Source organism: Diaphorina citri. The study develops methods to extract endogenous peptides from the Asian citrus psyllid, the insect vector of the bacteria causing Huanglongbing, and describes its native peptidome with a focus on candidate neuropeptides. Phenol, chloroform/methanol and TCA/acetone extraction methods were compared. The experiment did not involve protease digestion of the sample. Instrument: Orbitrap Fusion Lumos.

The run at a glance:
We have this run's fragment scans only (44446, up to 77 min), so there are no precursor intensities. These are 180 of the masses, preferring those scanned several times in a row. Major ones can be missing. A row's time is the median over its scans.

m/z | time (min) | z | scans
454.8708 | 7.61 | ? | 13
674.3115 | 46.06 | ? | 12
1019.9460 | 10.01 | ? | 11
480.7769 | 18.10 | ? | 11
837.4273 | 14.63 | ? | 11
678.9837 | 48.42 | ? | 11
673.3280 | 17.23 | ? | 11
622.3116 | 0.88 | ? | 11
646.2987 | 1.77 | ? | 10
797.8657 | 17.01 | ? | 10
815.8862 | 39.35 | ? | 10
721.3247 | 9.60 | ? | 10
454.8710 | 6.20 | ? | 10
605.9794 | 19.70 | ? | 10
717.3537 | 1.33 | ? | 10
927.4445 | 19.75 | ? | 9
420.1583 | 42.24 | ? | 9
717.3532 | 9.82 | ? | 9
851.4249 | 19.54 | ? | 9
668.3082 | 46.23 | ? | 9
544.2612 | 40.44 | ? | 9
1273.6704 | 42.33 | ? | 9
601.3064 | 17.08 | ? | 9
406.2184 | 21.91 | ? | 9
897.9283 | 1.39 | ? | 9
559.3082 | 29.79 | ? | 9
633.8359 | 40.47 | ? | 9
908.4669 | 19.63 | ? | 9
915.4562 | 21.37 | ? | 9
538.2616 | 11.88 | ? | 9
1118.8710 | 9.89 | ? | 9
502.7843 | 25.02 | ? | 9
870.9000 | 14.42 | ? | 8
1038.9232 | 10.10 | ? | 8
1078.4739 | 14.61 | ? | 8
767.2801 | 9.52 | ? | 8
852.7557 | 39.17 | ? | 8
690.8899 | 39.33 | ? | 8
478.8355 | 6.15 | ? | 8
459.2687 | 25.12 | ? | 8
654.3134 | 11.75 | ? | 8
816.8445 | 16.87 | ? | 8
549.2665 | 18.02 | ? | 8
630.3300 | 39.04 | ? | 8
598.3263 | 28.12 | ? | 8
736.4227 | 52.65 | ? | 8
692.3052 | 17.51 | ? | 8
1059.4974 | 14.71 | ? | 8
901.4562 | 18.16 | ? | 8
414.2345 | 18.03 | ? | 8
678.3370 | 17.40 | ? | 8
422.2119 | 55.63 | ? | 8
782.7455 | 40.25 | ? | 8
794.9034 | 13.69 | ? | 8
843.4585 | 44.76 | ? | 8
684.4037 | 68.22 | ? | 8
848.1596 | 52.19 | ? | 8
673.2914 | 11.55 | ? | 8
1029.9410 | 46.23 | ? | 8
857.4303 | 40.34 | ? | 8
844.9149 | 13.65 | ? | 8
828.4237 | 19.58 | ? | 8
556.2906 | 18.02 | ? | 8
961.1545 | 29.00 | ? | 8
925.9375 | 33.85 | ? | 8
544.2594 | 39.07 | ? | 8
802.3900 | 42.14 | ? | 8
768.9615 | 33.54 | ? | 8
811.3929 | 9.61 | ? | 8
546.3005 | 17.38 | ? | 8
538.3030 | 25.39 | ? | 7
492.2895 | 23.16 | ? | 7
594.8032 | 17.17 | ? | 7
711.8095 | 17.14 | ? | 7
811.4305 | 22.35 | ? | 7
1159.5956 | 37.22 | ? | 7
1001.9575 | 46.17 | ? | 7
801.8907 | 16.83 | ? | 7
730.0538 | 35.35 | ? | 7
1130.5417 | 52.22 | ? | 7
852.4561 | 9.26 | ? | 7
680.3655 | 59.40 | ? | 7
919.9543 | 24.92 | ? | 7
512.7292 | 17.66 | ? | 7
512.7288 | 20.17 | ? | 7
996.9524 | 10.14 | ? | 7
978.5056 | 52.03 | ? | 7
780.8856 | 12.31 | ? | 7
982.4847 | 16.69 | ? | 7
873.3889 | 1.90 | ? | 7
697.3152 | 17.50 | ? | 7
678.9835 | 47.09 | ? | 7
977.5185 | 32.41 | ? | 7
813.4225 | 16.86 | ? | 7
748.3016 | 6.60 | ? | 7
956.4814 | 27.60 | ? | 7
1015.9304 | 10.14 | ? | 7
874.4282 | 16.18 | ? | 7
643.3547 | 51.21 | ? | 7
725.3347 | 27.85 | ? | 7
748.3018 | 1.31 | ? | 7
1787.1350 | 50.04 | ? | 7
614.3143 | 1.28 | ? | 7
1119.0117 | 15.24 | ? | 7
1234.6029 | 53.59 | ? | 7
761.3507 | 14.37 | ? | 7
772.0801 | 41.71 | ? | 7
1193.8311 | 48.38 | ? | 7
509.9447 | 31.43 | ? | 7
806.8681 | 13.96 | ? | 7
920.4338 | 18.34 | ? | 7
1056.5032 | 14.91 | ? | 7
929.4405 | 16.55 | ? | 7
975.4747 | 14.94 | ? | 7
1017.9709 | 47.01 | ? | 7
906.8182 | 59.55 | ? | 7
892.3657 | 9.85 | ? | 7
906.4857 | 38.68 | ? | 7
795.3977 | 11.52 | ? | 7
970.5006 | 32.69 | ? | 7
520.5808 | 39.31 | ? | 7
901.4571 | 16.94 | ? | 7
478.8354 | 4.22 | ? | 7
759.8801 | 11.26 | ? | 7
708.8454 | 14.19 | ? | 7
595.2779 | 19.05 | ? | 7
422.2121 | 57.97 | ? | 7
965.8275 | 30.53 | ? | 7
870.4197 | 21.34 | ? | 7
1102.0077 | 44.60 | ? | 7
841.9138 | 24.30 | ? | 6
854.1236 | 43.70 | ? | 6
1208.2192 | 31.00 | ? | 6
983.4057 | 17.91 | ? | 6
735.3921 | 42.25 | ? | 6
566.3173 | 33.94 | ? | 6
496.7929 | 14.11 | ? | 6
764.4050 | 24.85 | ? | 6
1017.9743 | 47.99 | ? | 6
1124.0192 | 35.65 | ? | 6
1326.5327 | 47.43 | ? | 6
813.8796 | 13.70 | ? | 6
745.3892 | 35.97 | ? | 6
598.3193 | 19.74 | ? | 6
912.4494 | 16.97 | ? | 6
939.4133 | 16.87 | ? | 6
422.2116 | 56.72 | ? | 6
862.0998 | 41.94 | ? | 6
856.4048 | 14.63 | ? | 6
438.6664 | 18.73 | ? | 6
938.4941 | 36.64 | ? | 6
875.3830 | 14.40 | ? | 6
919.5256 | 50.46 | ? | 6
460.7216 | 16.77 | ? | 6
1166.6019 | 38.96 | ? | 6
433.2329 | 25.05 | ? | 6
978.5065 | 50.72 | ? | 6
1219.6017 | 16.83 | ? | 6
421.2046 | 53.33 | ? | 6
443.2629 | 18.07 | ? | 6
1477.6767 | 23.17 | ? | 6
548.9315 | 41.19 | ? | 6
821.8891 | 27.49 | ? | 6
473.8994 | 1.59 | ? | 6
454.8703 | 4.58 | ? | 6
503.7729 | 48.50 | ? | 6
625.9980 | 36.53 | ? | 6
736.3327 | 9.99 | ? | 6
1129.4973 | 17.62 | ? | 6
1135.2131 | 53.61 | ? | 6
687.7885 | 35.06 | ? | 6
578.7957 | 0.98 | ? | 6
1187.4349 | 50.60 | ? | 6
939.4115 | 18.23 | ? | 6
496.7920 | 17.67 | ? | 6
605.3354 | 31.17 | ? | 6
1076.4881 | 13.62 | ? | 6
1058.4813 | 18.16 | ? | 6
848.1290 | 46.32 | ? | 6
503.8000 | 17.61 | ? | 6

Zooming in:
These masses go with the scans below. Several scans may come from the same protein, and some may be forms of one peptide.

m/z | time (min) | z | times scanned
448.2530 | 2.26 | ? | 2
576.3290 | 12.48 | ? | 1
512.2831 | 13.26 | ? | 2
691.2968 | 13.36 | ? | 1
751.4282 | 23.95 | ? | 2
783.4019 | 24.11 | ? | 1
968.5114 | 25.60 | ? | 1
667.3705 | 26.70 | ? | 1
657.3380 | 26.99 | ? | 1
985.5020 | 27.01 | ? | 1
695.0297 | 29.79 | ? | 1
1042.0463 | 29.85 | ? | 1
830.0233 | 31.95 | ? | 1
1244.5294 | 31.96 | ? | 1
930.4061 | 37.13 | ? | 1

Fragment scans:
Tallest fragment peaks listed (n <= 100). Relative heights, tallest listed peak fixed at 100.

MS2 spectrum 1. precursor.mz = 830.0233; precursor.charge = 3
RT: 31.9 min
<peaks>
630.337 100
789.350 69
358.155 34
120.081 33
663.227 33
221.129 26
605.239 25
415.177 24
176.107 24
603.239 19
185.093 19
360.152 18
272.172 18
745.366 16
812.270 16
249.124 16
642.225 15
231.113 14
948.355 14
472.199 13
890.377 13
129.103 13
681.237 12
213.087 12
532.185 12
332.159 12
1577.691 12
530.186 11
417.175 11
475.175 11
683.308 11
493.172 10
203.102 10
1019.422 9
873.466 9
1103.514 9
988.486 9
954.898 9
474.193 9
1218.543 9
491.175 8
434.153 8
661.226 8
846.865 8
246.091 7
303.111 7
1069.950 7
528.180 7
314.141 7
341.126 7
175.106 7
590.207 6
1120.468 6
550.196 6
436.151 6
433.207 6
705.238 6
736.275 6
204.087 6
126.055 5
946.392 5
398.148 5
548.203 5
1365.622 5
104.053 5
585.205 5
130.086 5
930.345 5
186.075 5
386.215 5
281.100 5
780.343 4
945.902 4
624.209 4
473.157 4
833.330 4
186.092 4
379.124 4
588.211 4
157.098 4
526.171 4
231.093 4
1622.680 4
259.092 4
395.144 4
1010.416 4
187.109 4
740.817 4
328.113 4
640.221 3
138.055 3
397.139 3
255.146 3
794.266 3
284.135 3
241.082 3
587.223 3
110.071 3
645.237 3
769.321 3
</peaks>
Annotated peaks: 120.08: immonium F, 185.09: internal DP-CO, 203.10: internal TT, 213.09: internal DP, 221.13: a2, 231.11: b2-H2O, 241.08: internal EE-H2O, 249.12: b2, 255.15: y2-NH3, 259.09: internal EE, 272.17: y2, 328.11: internal DPD, 332.16: b3-H2O, 386.22: y3, 433.21: b4-H2O, 590.21: internal PDFDD, 630.34: y5, 683.31: y11(2+), 705.24: internal PDFDDD, 740.82: y12(2+), 745.37: y6, 780.34: y13-H2O(2+), 789.35: y13(2+), 846.87: y14(2+), 873.47: y7, 890.38: y15(2+), 945.90: y16-H2O(2+), 946.39: y16-NH3(2+), 954.90: y16(2+), 988.49: y8, 1010.42: y17-H2O(2+), 1019.42: y17(2+), 1069.95: y18(2+), 1103.51: y9, 1120.47: y19(2+), 1218.54: y10, 1365.62: y11, 1577.69: y13
First choice: FTTTEESDPDFDDDKDPFNPR
Chance of being right: 99%
Protein: Uncharacterized protein LOC103515486 (LOC103515486, A0A1S3DC36)

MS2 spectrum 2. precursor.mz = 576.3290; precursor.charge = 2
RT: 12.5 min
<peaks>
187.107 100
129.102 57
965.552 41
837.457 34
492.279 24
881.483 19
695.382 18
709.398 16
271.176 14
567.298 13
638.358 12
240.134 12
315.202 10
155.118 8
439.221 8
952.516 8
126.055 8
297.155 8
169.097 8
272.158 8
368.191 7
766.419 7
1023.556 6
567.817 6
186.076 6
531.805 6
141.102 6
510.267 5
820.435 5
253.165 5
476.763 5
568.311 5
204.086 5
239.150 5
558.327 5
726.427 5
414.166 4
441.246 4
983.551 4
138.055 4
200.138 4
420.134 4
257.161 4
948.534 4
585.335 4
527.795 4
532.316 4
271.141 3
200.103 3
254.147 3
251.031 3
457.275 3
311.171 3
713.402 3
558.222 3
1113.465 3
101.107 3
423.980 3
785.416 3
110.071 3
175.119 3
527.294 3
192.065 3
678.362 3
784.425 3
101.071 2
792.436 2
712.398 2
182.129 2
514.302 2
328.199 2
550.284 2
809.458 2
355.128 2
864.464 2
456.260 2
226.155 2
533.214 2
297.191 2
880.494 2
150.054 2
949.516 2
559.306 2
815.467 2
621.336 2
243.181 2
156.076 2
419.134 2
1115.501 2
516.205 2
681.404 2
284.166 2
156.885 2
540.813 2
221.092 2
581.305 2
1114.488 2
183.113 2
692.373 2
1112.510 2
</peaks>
Annotated peaks: 101.07: immonium Q, 101.11: a1, 169.10: y2-H2O, 182.13: b2-H2O, 183.11: b2-NH3, 187.11: y2, 200.10: internal AQ, 200.14: b2, 226.16: internal KP, 240.13: internal AAP, 243.18: a3, 253.17: b3-H2O, 254.15: b3-NH3, 257.16: internal QK, 271.14: internal AQA, 271.18: b3, 284.17: b6(2+), 297.16: internal PAQ, 297.19: y3-H2O, 311.17: b7-NH3(2+), 315.20: y3, 328.20: internal AQK, 368.19: internal APAQ, 441.25: y9(2+), 476.76: y10(2+), 514.30: y5, 531.81: b11(2+), 567.82: p-NH3(2+), 568.31: y6-NH3, 585.34: y6, 621.34: b7-NH3, 638.36: b7, 681.40: a8, 692.37: b8-NH3, 709.40: b8, 784.43: y8, 809.46: a9, 820.44: b9-NH3, 837.46: b9, 864.46: y9-NH3, 881.48: y9, 952.52: y10, 965.55: b10, 1023.56: y11
First choice: KAAPAQAAQKPA
Chance of being right: 99%
Protein: Late histone H1-like (LOC103516822, A0A3Q0J918)

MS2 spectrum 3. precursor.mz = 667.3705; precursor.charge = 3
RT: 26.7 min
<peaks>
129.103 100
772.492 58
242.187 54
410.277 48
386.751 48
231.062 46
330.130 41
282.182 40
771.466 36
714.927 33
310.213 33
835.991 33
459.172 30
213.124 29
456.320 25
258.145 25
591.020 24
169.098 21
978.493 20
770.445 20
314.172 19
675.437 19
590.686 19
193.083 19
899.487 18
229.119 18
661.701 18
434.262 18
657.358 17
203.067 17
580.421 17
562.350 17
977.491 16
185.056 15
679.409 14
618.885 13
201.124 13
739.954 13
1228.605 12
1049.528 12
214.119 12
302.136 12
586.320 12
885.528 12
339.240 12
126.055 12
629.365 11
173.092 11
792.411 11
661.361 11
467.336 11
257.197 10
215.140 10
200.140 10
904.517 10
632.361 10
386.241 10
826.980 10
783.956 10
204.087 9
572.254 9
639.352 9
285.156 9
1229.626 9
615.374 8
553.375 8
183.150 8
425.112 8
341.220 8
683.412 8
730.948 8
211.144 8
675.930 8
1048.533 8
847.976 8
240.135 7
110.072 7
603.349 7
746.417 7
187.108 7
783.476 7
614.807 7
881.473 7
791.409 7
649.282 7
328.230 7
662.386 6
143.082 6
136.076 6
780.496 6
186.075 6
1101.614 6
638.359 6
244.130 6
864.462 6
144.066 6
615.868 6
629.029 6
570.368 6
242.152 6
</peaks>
Annotated peaks: 193.08: y2, 203.07: a2, 231.06: b2, 302.14: a3, 314.17: internal ELA, 330.13: b3, 339.24: internal PLK, 386.24: internal KKE, 386.75: y7(2+), 434.26: y4, 459.17: b4, 467.34: internal PLKK, 562.35: y5, 572.25: b5, 580.42: internal PLKKI, 590.69: y16(3+), 591.02: y16(3+)+i, 614.81: b11(2+), 629.03: y17(3+), 629.37: y17(3+)+i, 661.36: p-H2O(3+), 661.70: p-NH3(3+), 675.44: y6, 679.41: y12(2+), 714.93: y13(2+), 771.47: y14(2+), 772.49: y7, 826.98: y15-H2O(2+), 835.99: y15(2+), 847.98: b15(2+), 881.47: b8-H2O, 885.53: y16(2+), 899.49: b8, 904.52: b16(2+), 1101.61: y10, 1228.61: b11
First choice: DDVELAKKEAEPLKKISS
Chance of being right: 99%
Protein: Sialin (LOC103512495, A0A1S3D6I1)

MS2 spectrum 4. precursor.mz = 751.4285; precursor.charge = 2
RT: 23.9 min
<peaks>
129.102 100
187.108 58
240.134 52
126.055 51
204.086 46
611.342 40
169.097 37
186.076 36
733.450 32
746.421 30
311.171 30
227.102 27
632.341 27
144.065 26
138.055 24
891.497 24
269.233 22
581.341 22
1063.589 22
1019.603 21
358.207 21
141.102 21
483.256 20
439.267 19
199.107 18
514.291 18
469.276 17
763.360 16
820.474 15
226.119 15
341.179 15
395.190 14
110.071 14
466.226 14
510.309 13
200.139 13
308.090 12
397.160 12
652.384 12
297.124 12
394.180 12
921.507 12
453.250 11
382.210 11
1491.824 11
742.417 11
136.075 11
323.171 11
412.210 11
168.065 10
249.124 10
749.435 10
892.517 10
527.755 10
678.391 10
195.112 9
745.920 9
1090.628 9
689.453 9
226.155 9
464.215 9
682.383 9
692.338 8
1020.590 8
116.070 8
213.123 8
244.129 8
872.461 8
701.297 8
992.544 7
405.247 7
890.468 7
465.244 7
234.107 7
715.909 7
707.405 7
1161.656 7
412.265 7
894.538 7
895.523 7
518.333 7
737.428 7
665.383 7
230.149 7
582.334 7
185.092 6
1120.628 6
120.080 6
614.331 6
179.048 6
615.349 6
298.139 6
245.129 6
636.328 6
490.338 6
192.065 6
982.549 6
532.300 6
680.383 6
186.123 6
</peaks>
Annotated peaks: 116.07: y1, 141.10: a2, 169.10: b2, 226.12: y2-H2O, 227.10: y2-NH3, 240.13: b3, 244.13: y2, 298.14: y3-NH3, 311.17: b4, 382.21: b5, 439.27: b10(2+), 453.25: b6, 466.23: y5-NH3, 483.26: y5, 510.31: b12(2+), 581.34: b7, 742.42: p-H2O(2+), 921.51: y10, 1019.60: b12, 1120.63: y12
First choice: PAAAAAKKPAAAPAAQP
Chance of being right: 70%

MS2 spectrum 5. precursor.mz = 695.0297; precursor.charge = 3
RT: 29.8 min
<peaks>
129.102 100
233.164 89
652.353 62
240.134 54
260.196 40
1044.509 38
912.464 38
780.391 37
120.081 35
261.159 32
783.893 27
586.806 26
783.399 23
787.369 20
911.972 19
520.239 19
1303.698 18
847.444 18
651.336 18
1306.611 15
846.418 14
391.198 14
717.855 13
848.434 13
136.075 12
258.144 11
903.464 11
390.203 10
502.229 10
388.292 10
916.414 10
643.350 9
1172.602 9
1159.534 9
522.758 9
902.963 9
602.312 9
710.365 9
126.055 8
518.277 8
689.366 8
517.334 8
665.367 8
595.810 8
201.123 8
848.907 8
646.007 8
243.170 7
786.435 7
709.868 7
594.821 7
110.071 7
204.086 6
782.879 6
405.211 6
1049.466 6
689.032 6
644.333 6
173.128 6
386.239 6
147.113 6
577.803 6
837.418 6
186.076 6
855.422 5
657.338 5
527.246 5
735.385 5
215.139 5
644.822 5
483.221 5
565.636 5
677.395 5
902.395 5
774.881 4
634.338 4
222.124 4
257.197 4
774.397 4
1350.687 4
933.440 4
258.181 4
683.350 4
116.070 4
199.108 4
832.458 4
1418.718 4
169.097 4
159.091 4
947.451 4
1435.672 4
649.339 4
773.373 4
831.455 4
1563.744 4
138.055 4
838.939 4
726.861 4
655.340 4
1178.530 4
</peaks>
Annotated peaks: 120.08: immonium F, 136.08: immonium Y, 199.11: internal PT, 233.16: a2, 240.13: internal EK-H2O, 243.17: y2-NH3, 257.20: internal KK, 258.14: internal EK, 260.20: y2, 261.16: b2, 386.24: internal EKK, 388.29: y3, 390.20: b3, 391.20: internal KFD, 405.21: internal EKF, 517.33: y4, 520.24: internal EKFD, 527.25: internal PGDEK, 594.82: y10-H2O(2+), 643.35: y11-H2O(2+), 646.01: y16(3+), 649.34: b10(2+), 652.35: y11(2+), 655.34: internal PGDEKK, 665.37: b5, 689.03: p-H2O(3+), 689.37: p-NH3(3+), 709.87: y12(2+), 710.37: y12(2+)+i, 717.86: b12-NH3(2+), 774.40: y13-H2O(2+), 774.88: b13-H2O(2+), 780.39: b6, 783.40: y13(2+), 786.44: y7, 838.94: y14-NH3(2+), 847.44: y14(2+), 902.96: y15-H2O(2+), 903.46: y15-H2O(2+)+i, 911.97: y15(2+), 1303.70: y11, 1418.72: y12
First choice: FIEKFDPTYRPGDEKKL
Chance of being right: 99%
Protein: Uncharacterized protein LOC103515486 (LOC103515486, A0A1S3DC36)

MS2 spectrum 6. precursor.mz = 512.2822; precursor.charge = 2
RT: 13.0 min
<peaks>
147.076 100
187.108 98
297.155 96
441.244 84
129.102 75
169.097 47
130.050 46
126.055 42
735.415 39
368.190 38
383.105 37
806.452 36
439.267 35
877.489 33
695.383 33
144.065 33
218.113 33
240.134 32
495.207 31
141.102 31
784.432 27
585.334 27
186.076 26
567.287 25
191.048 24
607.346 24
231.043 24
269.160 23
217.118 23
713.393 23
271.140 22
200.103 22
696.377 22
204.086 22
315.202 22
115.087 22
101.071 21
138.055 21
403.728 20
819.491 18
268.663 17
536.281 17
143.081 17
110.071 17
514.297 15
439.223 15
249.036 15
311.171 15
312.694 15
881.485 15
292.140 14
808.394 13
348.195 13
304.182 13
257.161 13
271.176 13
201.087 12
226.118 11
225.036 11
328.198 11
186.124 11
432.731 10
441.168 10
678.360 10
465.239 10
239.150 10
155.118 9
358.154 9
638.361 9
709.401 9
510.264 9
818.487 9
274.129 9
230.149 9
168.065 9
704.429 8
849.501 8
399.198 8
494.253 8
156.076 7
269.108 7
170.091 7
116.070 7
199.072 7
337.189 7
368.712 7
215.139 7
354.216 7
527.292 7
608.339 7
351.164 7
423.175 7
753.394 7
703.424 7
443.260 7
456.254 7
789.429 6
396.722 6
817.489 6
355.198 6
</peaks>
Compared with scan 2, this peptide measures about 128.09 Da lighter. Shared peaks include that scan's y2, y3, y5, y6, y8, y9 and y9(2+). Shifted by that mass: that scan's b3 to 143.08 (b2 here), b7 to 510.26 (b6 here).
Annotated peaks: 101.07: immonium Q, 115.09: a2, 143.08: b2, 169.10: y2-H2O, 187.11: y2, 240.13: b3, 271.14: internal AQA, 297.16: internal PAQ, 311.17: b4, 315.20: y3, 328.20: internal AQK, 368.19: internal APAQ, 399.20: internal QAAQ, 432.73: y9-NH3(2+), 441.24: y9(2+), 443.26: y4, 510.26: b6, 514.30: y5, 567.29: internal PAQAAQ, 585.33: y6, 713.39: y7, 784.43: y8, 881.49: y9
First choice: AAPAQAAQKPA
Chance of being right: 99%
Protein: Late histone H1-like (LOC103516822, A0A3Q0J918)

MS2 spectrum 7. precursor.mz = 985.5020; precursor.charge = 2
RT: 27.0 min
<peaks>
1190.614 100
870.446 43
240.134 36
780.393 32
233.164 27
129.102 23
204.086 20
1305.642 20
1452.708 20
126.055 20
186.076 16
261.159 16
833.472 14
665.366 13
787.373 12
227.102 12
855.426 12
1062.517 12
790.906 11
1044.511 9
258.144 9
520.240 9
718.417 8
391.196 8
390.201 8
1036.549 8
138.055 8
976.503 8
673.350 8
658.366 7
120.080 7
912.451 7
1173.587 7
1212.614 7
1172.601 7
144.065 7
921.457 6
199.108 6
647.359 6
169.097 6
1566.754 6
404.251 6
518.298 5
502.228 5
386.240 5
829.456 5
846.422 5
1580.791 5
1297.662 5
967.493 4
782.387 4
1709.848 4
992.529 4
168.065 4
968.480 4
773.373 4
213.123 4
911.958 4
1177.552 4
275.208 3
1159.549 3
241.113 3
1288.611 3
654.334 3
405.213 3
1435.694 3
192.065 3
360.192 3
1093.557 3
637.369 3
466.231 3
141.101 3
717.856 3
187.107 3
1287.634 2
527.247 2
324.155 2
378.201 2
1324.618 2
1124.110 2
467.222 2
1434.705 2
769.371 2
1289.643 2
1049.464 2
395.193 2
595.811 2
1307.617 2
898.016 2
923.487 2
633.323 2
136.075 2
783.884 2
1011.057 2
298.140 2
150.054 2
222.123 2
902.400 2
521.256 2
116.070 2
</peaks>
Compared with scan 5, the neutral mass is about 113.08 Da lighter. Shared peaks include that scan's b2, b3, b5 and b6. Moved by the same mass, divided by the ion's charge: that scan's y3 to 275.21 (y2 here), y4 to 404.25 (y3 here), y7 to 673.35 (y6 here), y11 to 1190.61 (y10 here), y11(2+) to 595.81 (y10(2+) here).
Annotated peaks: 120.08: immonium F, 129.10: y1-H2O, 136.08: immonium Y, 199.11: internal PT, 233.16: a2, 240.13: internal EK-H2O, 258.14: internal EK, 261.16: b2, 275.21: y2, 386.24: y3-H2O, 390.20: b3, 391.20: internal KFD, 404.25: y3, 405.21: internal EKF, 518.30: b4, 520.24: internal EKFD, 527.25: internal PGDEK, 595.81: y10(2+), 637.37: a5, 647.36: b5-H2O, 665.37: b5, 673.35: y6, 717.86: b12-NH3(2+), 780.39: b6, 782.39: y13-NH3(2+), 783.88: b13(2+), 790.91: y13(2+), 829.46: y7, 846.42: y14-H2O(2+), 855.43: y14(2+), 911.96: y15(2+), 912.45: b15(2+), 976.50: p-H2O(2+), 1093.56: y9, 1172.60: y10-H2O, 1173.59: y10-NH3, 1190.61: y10, 1287.63: y11-H2O, 1288.61: y11-NH3, 1297.66: b10, 1305.64: y11, 1434.71: b12-NH3, 1435.69: y12-NH3, 1452.71: y12, 1566.75: b13, 1580.79: y13, 1709.85: y14
First choice: FIEKFDPTYRPGDEKK
Chance of being right: 99%
Protein: Uncharacterized protein LOC103515486 (LOC103515486, A0A1S3DC36)

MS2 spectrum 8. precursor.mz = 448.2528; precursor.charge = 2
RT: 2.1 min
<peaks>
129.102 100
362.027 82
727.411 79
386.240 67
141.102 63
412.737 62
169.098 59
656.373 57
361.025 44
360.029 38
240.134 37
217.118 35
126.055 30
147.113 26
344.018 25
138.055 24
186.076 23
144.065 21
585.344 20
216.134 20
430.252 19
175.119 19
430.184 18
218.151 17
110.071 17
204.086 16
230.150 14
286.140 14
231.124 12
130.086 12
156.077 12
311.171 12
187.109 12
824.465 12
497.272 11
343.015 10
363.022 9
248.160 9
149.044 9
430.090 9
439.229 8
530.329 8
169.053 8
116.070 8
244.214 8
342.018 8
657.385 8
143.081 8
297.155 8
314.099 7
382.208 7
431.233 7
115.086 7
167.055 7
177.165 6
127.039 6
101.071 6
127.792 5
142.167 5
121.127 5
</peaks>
Annotated peaks: 101.07: immonium Q, 115.09: internal AA-CO, 129.10: y1-H2O, 130.09: y1-NH3, 141.10: a2, 143.08: internal AA, 147.11: y1, 169.10: b2, 218.15: y2, 240.13: b3, 297.16: internal AQP, 311.17: b4, 382.21: b5, 386.24: y4, 412.74: y9(2+), 439.23: internal PAAAQ, 497.27: y5-NH3, 656.37: y7, 727.41: y8, 824.47: y9
First choice: APAAAQPAAK
Chance of being right: 99%
Protein: Late histone H1-like (LOC103516822, A0A3Q0J918)

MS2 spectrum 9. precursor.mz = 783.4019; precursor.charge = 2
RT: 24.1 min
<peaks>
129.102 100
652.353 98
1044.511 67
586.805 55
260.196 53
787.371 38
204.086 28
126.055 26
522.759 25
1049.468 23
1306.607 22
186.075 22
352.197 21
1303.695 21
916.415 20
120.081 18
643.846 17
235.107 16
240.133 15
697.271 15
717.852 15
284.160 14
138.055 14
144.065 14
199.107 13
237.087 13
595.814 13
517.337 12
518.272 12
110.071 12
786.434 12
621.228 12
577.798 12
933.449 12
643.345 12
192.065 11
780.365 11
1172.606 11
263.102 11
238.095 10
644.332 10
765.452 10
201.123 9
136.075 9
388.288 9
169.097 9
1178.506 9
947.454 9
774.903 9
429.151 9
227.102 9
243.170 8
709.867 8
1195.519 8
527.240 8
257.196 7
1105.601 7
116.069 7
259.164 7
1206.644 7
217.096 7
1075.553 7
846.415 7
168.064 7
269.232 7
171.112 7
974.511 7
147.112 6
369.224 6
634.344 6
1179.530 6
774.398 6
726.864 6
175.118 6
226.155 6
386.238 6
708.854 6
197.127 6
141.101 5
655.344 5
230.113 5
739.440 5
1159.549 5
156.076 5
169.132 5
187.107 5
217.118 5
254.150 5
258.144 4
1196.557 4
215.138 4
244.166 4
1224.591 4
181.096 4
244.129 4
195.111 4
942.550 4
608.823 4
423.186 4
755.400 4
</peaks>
Relative to scan 5, this peptide measures about 517.28 Da lighter. Shared peaks include that scan's y2, y3, y4, y7, y11, y11(2+) and y12(2+).
Annotated peaks: 120.08: immonium F, 136.08: immonium Y, 235.11: a2, 243.17: y2-NH3, 260.20: y2, 263.10: b2, 386.24: internal EKK, 388.29: y3, 517.34: y4, 518.27: internal PTYR, 643.35: y11-H2O(2+), 643.85: y11-NH3(2+), 652.35: y11(2+), 655.34: internal PGDEKK, 708.85: b12-H2O(2+), 709.87: y12(2+), 717.85: b12(2+), 774.40: p-H2O(2+), 774.90: p-H2O(2+)+i, 780.37: b6, 786.43: y7, 1049.47: b9, 1105.60: y9, 1178.51: b10, 1206.64: y10, 1303.70: y11, 1306.61: b11
First choice: FDPTYRPGDEKKL
Chance of being right: 99%
Protein: Uncharacterized protein LOC103515486 (LOC103515486, A0A1S3DC36)

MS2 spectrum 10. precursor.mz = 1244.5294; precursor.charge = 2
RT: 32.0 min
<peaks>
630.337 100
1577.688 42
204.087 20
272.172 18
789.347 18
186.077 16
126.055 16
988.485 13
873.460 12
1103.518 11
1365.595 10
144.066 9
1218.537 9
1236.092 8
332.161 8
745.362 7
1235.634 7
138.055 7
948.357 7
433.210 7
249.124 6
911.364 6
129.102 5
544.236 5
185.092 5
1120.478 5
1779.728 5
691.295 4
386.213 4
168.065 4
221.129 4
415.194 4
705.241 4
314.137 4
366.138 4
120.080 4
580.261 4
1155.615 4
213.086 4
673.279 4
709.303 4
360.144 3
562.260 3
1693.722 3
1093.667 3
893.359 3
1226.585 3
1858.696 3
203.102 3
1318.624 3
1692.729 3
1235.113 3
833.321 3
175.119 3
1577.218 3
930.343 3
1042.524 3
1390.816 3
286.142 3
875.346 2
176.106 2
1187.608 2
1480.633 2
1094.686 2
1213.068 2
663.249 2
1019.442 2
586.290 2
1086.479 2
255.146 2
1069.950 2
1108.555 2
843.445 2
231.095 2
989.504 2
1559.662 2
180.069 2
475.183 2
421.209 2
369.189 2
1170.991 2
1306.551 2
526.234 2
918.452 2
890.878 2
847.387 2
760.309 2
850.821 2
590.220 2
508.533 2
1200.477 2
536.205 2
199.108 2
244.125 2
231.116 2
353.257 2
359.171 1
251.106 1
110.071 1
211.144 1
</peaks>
The same neutral mass as scan 1, in a different charge state and at about the same time. The peaks in common include scan 1's y8, y9, y10, y11, y13, y13(2+), y18(2+) and y19(2+).
Annotated peaks: 120.08: immonium F, 175.12: y1, 185.09: internal DP-CO, 203.10: internal TT, 213.09: internal DP, 221.13: a2, 231.12: b2-H2O, 249.12: b2, 255.15: y2-NH3, 272.17: y2, 332.16: b3-H2O, 359.17: internal PFN, 369.19: y3-NH3, 386.21: y3, 433.21: b4-H2O, 475.18: internal DPDF, 580.26: b5, 630.34: y5, 691.30: b6-H2O, 705.24: internal PDFDDD, 709.30: b6, 745.36: y6, 789.35: y13(2+), 873.46: y7, 893.36: b8-H2O, 911.36: b8, 988.49: y8, 1069.95: y18(2+), 1086.48: y9-NH3, 1103.52: y9, 1120.48: y19(2+), 1170.99: y20(2+), 1218.54: y10, 1365.60: y11, 1480.63: y12, 1559.66: y13-H2O, 1577.69: y13, 1692.73: y14, 1693.72: y14+i, 1779.73: y15, 1858.70: b16
First choice: FTTTEESDPDFDDDKDPFNPR
Chance of being right: 99%
Protein: Uncharacterized protein LOC103515486 (LOC103515486, A0A1S3DC36)

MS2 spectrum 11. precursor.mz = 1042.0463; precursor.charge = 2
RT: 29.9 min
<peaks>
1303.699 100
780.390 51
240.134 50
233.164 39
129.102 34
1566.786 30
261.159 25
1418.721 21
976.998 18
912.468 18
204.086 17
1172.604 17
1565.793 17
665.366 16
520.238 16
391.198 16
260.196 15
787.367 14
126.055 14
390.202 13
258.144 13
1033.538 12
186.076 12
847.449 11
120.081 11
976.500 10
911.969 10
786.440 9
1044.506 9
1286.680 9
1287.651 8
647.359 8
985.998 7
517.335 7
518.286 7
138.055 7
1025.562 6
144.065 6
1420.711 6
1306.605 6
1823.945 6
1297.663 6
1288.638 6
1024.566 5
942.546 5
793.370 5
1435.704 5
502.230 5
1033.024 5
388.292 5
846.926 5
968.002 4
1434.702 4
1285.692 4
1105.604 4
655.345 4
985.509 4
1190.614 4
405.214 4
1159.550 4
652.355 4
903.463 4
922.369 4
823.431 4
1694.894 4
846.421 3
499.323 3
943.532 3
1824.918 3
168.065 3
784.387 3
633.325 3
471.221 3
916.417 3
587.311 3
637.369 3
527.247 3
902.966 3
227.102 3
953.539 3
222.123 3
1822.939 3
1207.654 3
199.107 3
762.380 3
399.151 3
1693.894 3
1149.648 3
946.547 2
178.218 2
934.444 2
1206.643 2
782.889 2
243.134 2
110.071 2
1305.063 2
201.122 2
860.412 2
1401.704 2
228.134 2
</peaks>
The same neutral mass as scan 5, at another charge and at about the same time. Shared peaks include scan 5's y3, y4, y7, y11, y11(2+), y12, y14(2+) and y15(2+).
Annotated peaks: 120.08: immonium F, 199.11: internal PT, 233.16: a2, 240.13: internal EK-H2O, 243.13: internal IE, 258.14: internal EK, 260.20: y2, 261.16: b2, 388.29: y3, 390.20: b3, 391.20: internal KFD, 399.15: internal PGDE, 405.21: internal EKF, 499.32: y4-H2O, 517.34: y4, 520.24: internal EKFD, 527.25: internal PGDEK, 637.37: a5, 647.36: b5-H2O, 652.36: y11(2+), 655.35: internal PGDEKK, 665.37: b5, 762.38: b6-H2O, 780.39: b6, 786.44: y7, 847.45: y14(2+), 860.41: b7-NH3, 902.97: y15-H2O(2+), 903.46: y15-H2O(2+)+i, 911.97: y15(2+), 912.47: y15(2+)+i, 942.55: y8, 968.00: b16-NH3(2+), 976.50: b16(2+), 977.00: b16(2+)+i, 1033.54: p-NH3(2+), 1105.60: y9, 1206.64: y10, 1207.65: y10+i, 1285.69: y11-H2O, 1286.68: y11-NH3, 1297.66: b10, 1303.70: y11, 1401.70: y12-NH3, 1418.72: y12, 1434.70: b12-NH3, 1435.70: b12-NH3+i, 1565.79: y13, 1566.79: y13+i, 1693.89: y14, 1694.89: y14+i, 1822.94: y15, 1823.95: y15+i
First choice: FIEKFDPTYRPGDEKKL
Chance of being right: 99%
Protein: Uncharacterized protein LOC103515486 (LOC103515486, A0A1S3DC36)

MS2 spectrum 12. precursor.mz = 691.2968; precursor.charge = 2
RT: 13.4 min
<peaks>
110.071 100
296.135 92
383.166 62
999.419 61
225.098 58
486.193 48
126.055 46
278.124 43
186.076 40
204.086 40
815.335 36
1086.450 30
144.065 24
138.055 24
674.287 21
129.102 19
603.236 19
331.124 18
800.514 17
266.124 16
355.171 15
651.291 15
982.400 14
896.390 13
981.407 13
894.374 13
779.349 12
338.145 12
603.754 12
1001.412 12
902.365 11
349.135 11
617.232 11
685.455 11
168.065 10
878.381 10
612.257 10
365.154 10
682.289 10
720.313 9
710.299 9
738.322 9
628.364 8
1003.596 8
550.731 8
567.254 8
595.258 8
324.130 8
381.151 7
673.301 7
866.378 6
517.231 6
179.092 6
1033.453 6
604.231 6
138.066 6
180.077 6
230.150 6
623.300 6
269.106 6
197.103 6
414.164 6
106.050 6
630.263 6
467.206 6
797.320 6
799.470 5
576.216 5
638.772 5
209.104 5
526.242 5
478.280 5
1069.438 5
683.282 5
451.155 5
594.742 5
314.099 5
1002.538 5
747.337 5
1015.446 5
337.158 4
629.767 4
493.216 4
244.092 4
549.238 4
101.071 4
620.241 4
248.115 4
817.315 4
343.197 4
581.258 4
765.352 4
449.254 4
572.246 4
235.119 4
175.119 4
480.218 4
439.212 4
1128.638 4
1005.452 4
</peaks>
Annotated peaks: 101.07: immonium Q, 106.05: y1, 110.07: immonium H, 197.10: internal HS-CO, 209.10: internal AH, 225.10: internal HS, 244.09: internal QD, 266.12: internal HQ, 269.11: internal MH, 278.12: b3-H2O, 296.14: b3, 331.12: y3-H2O, 349.14: y3, 355.17: a4, 365.15: b4-H2O, 381.15: internal HQD, 383.17: b4, 467.21: internal PTMH, 480.22: b5, 486.19: y4, 517.23: b10(2+), 549.24: b6-H2O, 567.25: b6, 581.26: b11(2+), 612.26: y11(2+), 617.23: y5, 629.77: b12-H2O(2+), 630.26: b12-NH3(2+), 638.77: b12(2+), 651.29: internal PSPTMH, 682.29: p-H2O(2+), 747.34: b8-H2O, 765.35: b8, 797.32: y7-H2O, 815.34: y7, 878.38: b9-H2O, 896.39: b9, 902.37: y8, 981.41: y9-H2O, 982.40: y9-NH3, 999.42: y9, 1005.45: a10, 1015.45: b10-H2O, 1033.45: b10, 1086.45: y10
First choice: SAHSPSPTMHQDS
Chance of being right: 99%
Protein: Microtubule-associated protein (LOC103508001, A0A1S4EA97)

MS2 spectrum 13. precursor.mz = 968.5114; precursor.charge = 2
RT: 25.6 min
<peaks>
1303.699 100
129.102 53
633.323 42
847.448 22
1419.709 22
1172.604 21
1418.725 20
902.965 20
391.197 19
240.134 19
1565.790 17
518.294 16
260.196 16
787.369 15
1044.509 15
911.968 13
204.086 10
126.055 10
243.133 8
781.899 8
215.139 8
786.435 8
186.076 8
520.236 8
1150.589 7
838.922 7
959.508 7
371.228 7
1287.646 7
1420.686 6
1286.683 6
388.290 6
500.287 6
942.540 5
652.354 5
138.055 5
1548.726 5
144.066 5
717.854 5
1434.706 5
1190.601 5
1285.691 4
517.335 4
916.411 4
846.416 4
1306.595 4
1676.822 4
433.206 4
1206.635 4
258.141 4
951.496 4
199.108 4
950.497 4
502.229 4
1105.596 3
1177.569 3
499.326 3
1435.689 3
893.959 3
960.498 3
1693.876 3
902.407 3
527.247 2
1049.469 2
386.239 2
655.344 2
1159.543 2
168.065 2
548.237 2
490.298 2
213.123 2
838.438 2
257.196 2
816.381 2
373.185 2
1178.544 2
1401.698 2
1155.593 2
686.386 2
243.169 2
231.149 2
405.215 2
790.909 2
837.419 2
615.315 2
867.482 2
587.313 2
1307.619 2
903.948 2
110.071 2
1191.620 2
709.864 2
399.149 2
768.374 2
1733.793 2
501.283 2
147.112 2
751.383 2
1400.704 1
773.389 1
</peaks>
Against scan 5, the neutral mass is about 147.06 Da lighter. Shared peaks include that scan's y4, y7, y11, y11(2+), y12, y12(2+), y14(2+) and y15(2+). Shifted by that mass: that scan's b6 to 633.32 (b5 here).
Annotated peaks: 199.11: internal PT, 215.14: a2, 243.13: b2, 243.17: y2-NH3, 257.20: internal KK, 260.20: y2, 371.23: b3, 386.24: internal EKK, 388.29: y3, 391.20: internal KFD, 399.15: internal PGDE, 405.22: internal EKF, 490.30: a4, 499.33: y4-H2O, 500.29: b4-H2O, 517.34: y4, 518.29: b4, 520.24: internal EKFD, 527.25: internal PGDEK, 615.32: b5-H2O, 633.32: b5, 652.35: y11(2+), 655.34: internal PGDEKK, 709.86: y12(2+), 786.44: y7, 838.44: y14-H2O(2+), 838.92: b14(2+), 847.45: y14(2+), 893.96: b15-H2O(2+), 902.97: b15(2+), 911.97: y15(2+), 942.54: y8, 959.51: p-H2O(2+), 1105.60: y9, 1150.59: b9, 1206.64: y10, 1285.69: y11-H2O, 1286.68: y11-NH3, 1287.65: b11-NH3, 1303.70: y11, 1400.70: y12-H2O, 1401.70: y12-H2O+i, 1418.73: y12, 1548.73: b13, 1565.79: y13, 1676.82: b14, 1693.88: y14
First choice: IEKFDPTYRPGDEKKL
Chance of being right: 99%
Protein: Uncharacterized protein LOC103515486 (LOC103515486, A0A1S3DC36)

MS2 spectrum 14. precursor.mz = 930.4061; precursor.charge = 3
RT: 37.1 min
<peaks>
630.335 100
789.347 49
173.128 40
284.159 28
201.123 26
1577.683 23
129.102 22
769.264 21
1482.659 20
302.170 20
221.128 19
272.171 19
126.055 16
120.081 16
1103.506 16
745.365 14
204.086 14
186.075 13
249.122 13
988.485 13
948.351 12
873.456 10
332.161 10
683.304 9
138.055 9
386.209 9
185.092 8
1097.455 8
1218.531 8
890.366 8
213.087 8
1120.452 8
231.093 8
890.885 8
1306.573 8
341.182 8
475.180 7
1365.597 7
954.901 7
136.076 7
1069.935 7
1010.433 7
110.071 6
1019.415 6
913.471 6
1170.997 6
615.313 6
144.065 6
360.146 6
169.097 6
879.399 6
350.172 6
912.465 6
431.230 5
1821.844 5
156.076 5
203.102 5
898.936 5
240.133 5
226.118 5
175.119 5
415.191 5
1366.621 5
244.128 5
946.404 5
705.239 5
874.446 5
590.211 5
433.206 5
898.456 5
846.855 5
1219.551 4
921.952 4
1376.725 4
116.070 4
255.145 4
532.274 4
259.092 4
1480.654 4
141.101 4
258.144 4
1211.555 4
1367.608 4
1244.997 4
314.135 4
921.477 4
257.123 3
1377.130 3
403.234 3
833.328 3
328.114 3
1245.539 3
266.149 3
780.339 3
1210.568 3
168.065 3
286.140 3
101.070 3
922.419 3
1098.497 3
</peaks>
Against scan 1, the neutral mass is about 301.15 Da heavier. Shared peaks include that scan's y13, y13(2+), y14(2+), y15(2+), y16(2+), y17(2+), y18(2+) and y19(2+).
Annotated peaks: 120.08: immonium F, 173.13: a2, 175.12: y1, 185.09: internal DP-CO, 201.12: b2, 203.10: internal TT, 213.09: internal DP, 221.13: internal TF-CO, 244.13: internal DK, 249.12: internal TF, 255.15: y2-NH3, 259.09: internal EE, 272.17: y2, 284.16: b3-H2O, 302.17: b3, 328.11: internal DPD, 332.16: internal TFT-H2O, 341.18: internal KDP, 350.17: internal TFT, 386.21: y3, 431.23: b4-H2O, 475.18: internal DPDF, 532.27: b5-H2O, 590.21: internal PDFDD, 630.34: y5, 683.30: y11(2+), 705.24: internal PDFDDD, 745.37: y6, 780.34: y13-H2O(2+), 789.35: y13(2+), 846.86: y14(2+), 873.46: y7, 890.37: y15(2+), 954.90: y16(2+), 988.49: y8, 1019.42: y17(2+), 1069.94: y18(2+), 1103.51: y9, 1120.45: y19(2+), 1171.00: y20(2+), 1218.53: y10, 1365.60: y11, 1480.65: y12, 1577.68: y13
First choice: SLTFTTTEESDPDFDDDKDPFNPR
Chance of being right: 99%
Protein: Uncharacterized protein LOC103515486 (LOC103515486, A0A1S3DC36)

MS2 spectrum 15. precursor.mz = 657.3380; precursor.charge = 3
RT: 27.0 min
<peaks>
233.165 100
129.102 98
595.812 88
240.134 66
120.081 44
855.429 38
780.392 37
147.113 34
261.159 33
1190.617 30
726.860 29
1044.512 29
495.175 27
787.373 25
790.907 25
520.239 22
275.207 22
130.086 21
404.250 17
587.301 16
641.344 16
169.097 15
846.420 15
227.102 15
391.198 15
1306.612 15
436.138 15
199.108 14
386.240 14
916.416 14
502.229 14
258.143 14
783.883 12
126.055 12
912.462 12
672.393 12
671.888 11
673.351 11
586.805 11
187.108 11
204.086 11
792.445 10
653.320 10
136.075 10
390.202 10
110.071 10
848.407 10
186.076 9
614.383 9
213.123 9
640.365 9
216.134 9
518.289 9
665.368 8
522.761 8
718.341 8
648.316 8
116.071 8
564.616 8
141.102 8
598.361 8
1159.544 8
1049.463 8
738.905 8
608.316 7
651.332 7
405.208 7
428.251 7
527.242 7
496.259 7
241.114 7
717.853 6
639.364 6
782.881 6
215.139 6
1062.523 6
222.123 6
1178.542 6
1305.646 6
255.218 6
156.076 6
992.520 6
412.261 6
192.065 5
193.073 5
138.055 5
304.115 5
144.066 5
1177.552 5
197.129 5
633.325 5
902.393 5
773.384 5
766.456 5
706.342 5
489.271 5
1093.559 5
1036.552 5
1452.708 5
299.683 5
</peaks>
The same neutral mass as scan 7, in a different charge state and at about the same time. The peaks in common include scan 7's y6, y9, y10, y10(2+), y11, y12, y13(2+) and y14(2+).
Annotated peaks: 120.08: immonium F, 129.10: y1-H2O, 130.09: y1-NH3, 136.08: immonium Y, 147.11: y1, 199.11: internal PT, 233.17: a2, 240.13: internal EK-H2O, 258.14: internal EK, 261.16: b2, 275.21: y2, 386.24: y3-H2O, 390.20: b3, 391.20: internal KFD, 404.25: y3, 520.24: internal EKFD, 527.24: internal PGDEK, 586.81: y10-H2O(2+), 587.30: y10-NH3(2+), 595.81: y10(2+), 608.32: y15(3+), 651.33: p-H2O(3+), 653.32: y11(2+), 665.37: b5, 673.35: y6, 717.85: b12-NH3(2+), 718.34: y12-NH3(2+), 726.86: y12(2+), 780.39: b6, 783.88: b13(2+), 790.91: y13(2+), 846.42: y14-H2O(2+), 848.41: b14(2+), 855.43: y14(2+), 992.52: y8, 1093.56: y9, 1190.62: y10, 1305.65: y11, 1452.71: y12
First choice: FIEKFDPTYRPGDEKK
Chance of being right: 99%
Protein: Uncharacterized protein LOC103515486 (LOC103515486, A0A1S3DC36)

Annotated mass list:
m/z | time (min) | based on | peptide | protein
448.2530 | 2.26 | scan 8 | APAAAQPAAK | Late histone H1-like (A0A3Q0J918)
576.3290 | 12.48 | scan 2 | KAAPAQAAQKPA | Late histone H1-like (A0A3Q0J918)
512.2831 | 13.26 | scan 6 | AAPAQAAQKPA | Late histone H1-like (A0A3Q0J918)
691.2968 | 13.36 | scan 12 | SAHSPSPTMHQDS | Microtubule-associated protein (A0A1S4EA97)
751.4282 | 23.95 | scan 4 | PAAAAAKKPAAAPAAQP (uncertain) | -
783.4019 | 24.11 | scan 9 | FDPTYRPGDEKKL | Uncharacterized protein LOC103515486 (A0A1S3DC36)
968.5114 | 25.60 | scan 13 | IEKFDPTYRPGDEKKL | Uncharacterized protein LOC103515486 (A0A1S3DC36)
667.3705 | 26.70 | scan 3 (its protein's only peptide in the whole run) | DDVELAKKEAEPLKKISS | Sialin (A0A1S3D6I1) (rests on one peptide)
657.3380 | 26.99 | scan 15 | FIEKFDPTYRPGDEKK | Uncharacterized protein LOC103515486 (A0A1S3DC36)
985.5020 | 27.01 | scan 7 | FIEKFDPTYRPGDEKK | Uncharacterized protein LOC103515486 (A0A1S3DC36)
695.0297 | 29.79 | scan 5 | FIEKFDPTYRPGDEKKL | Uncharacterized protein LOC103515486 (A0A1S3DC36)
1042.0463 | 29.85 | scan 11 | FIEKFDPTYRPGDEKKL | Uncharacterized protein LOC103515486 (A0A1S3DC36)
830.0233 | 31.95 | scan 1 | FTTTEESDPDFDDDKDPFNPR | Uncharacterized protein LOC103515486 (A0A1S3DC36)
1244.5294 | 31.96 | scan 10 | FTTTEESDPDFDDDKDPFNPR | Uncharacterized protein LOC103515486 (A0A1S3DC36)
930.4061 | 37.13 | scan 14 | SLTFTTTEESDPDFDDDKDPFNPR | Uncharacterized protein LOC103515486 (A0A1S3DC36)

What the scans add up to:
- Scans 1, 5, 7, 9, 10, 11, 13, 14 and 15: 6 peptides of Uncharacterized protein LOC103515486 (LOC103515486, A0A1S3DC36). These scans cover residues 43-66 and 72-88 of its 172 residues.
- Scans 2, 6 and 8: 3 peptides of Late histone H1-like (LOC103516822, A0A3Q0J918). These scans cover residues 10-21 and 52-61 of its 120 residues.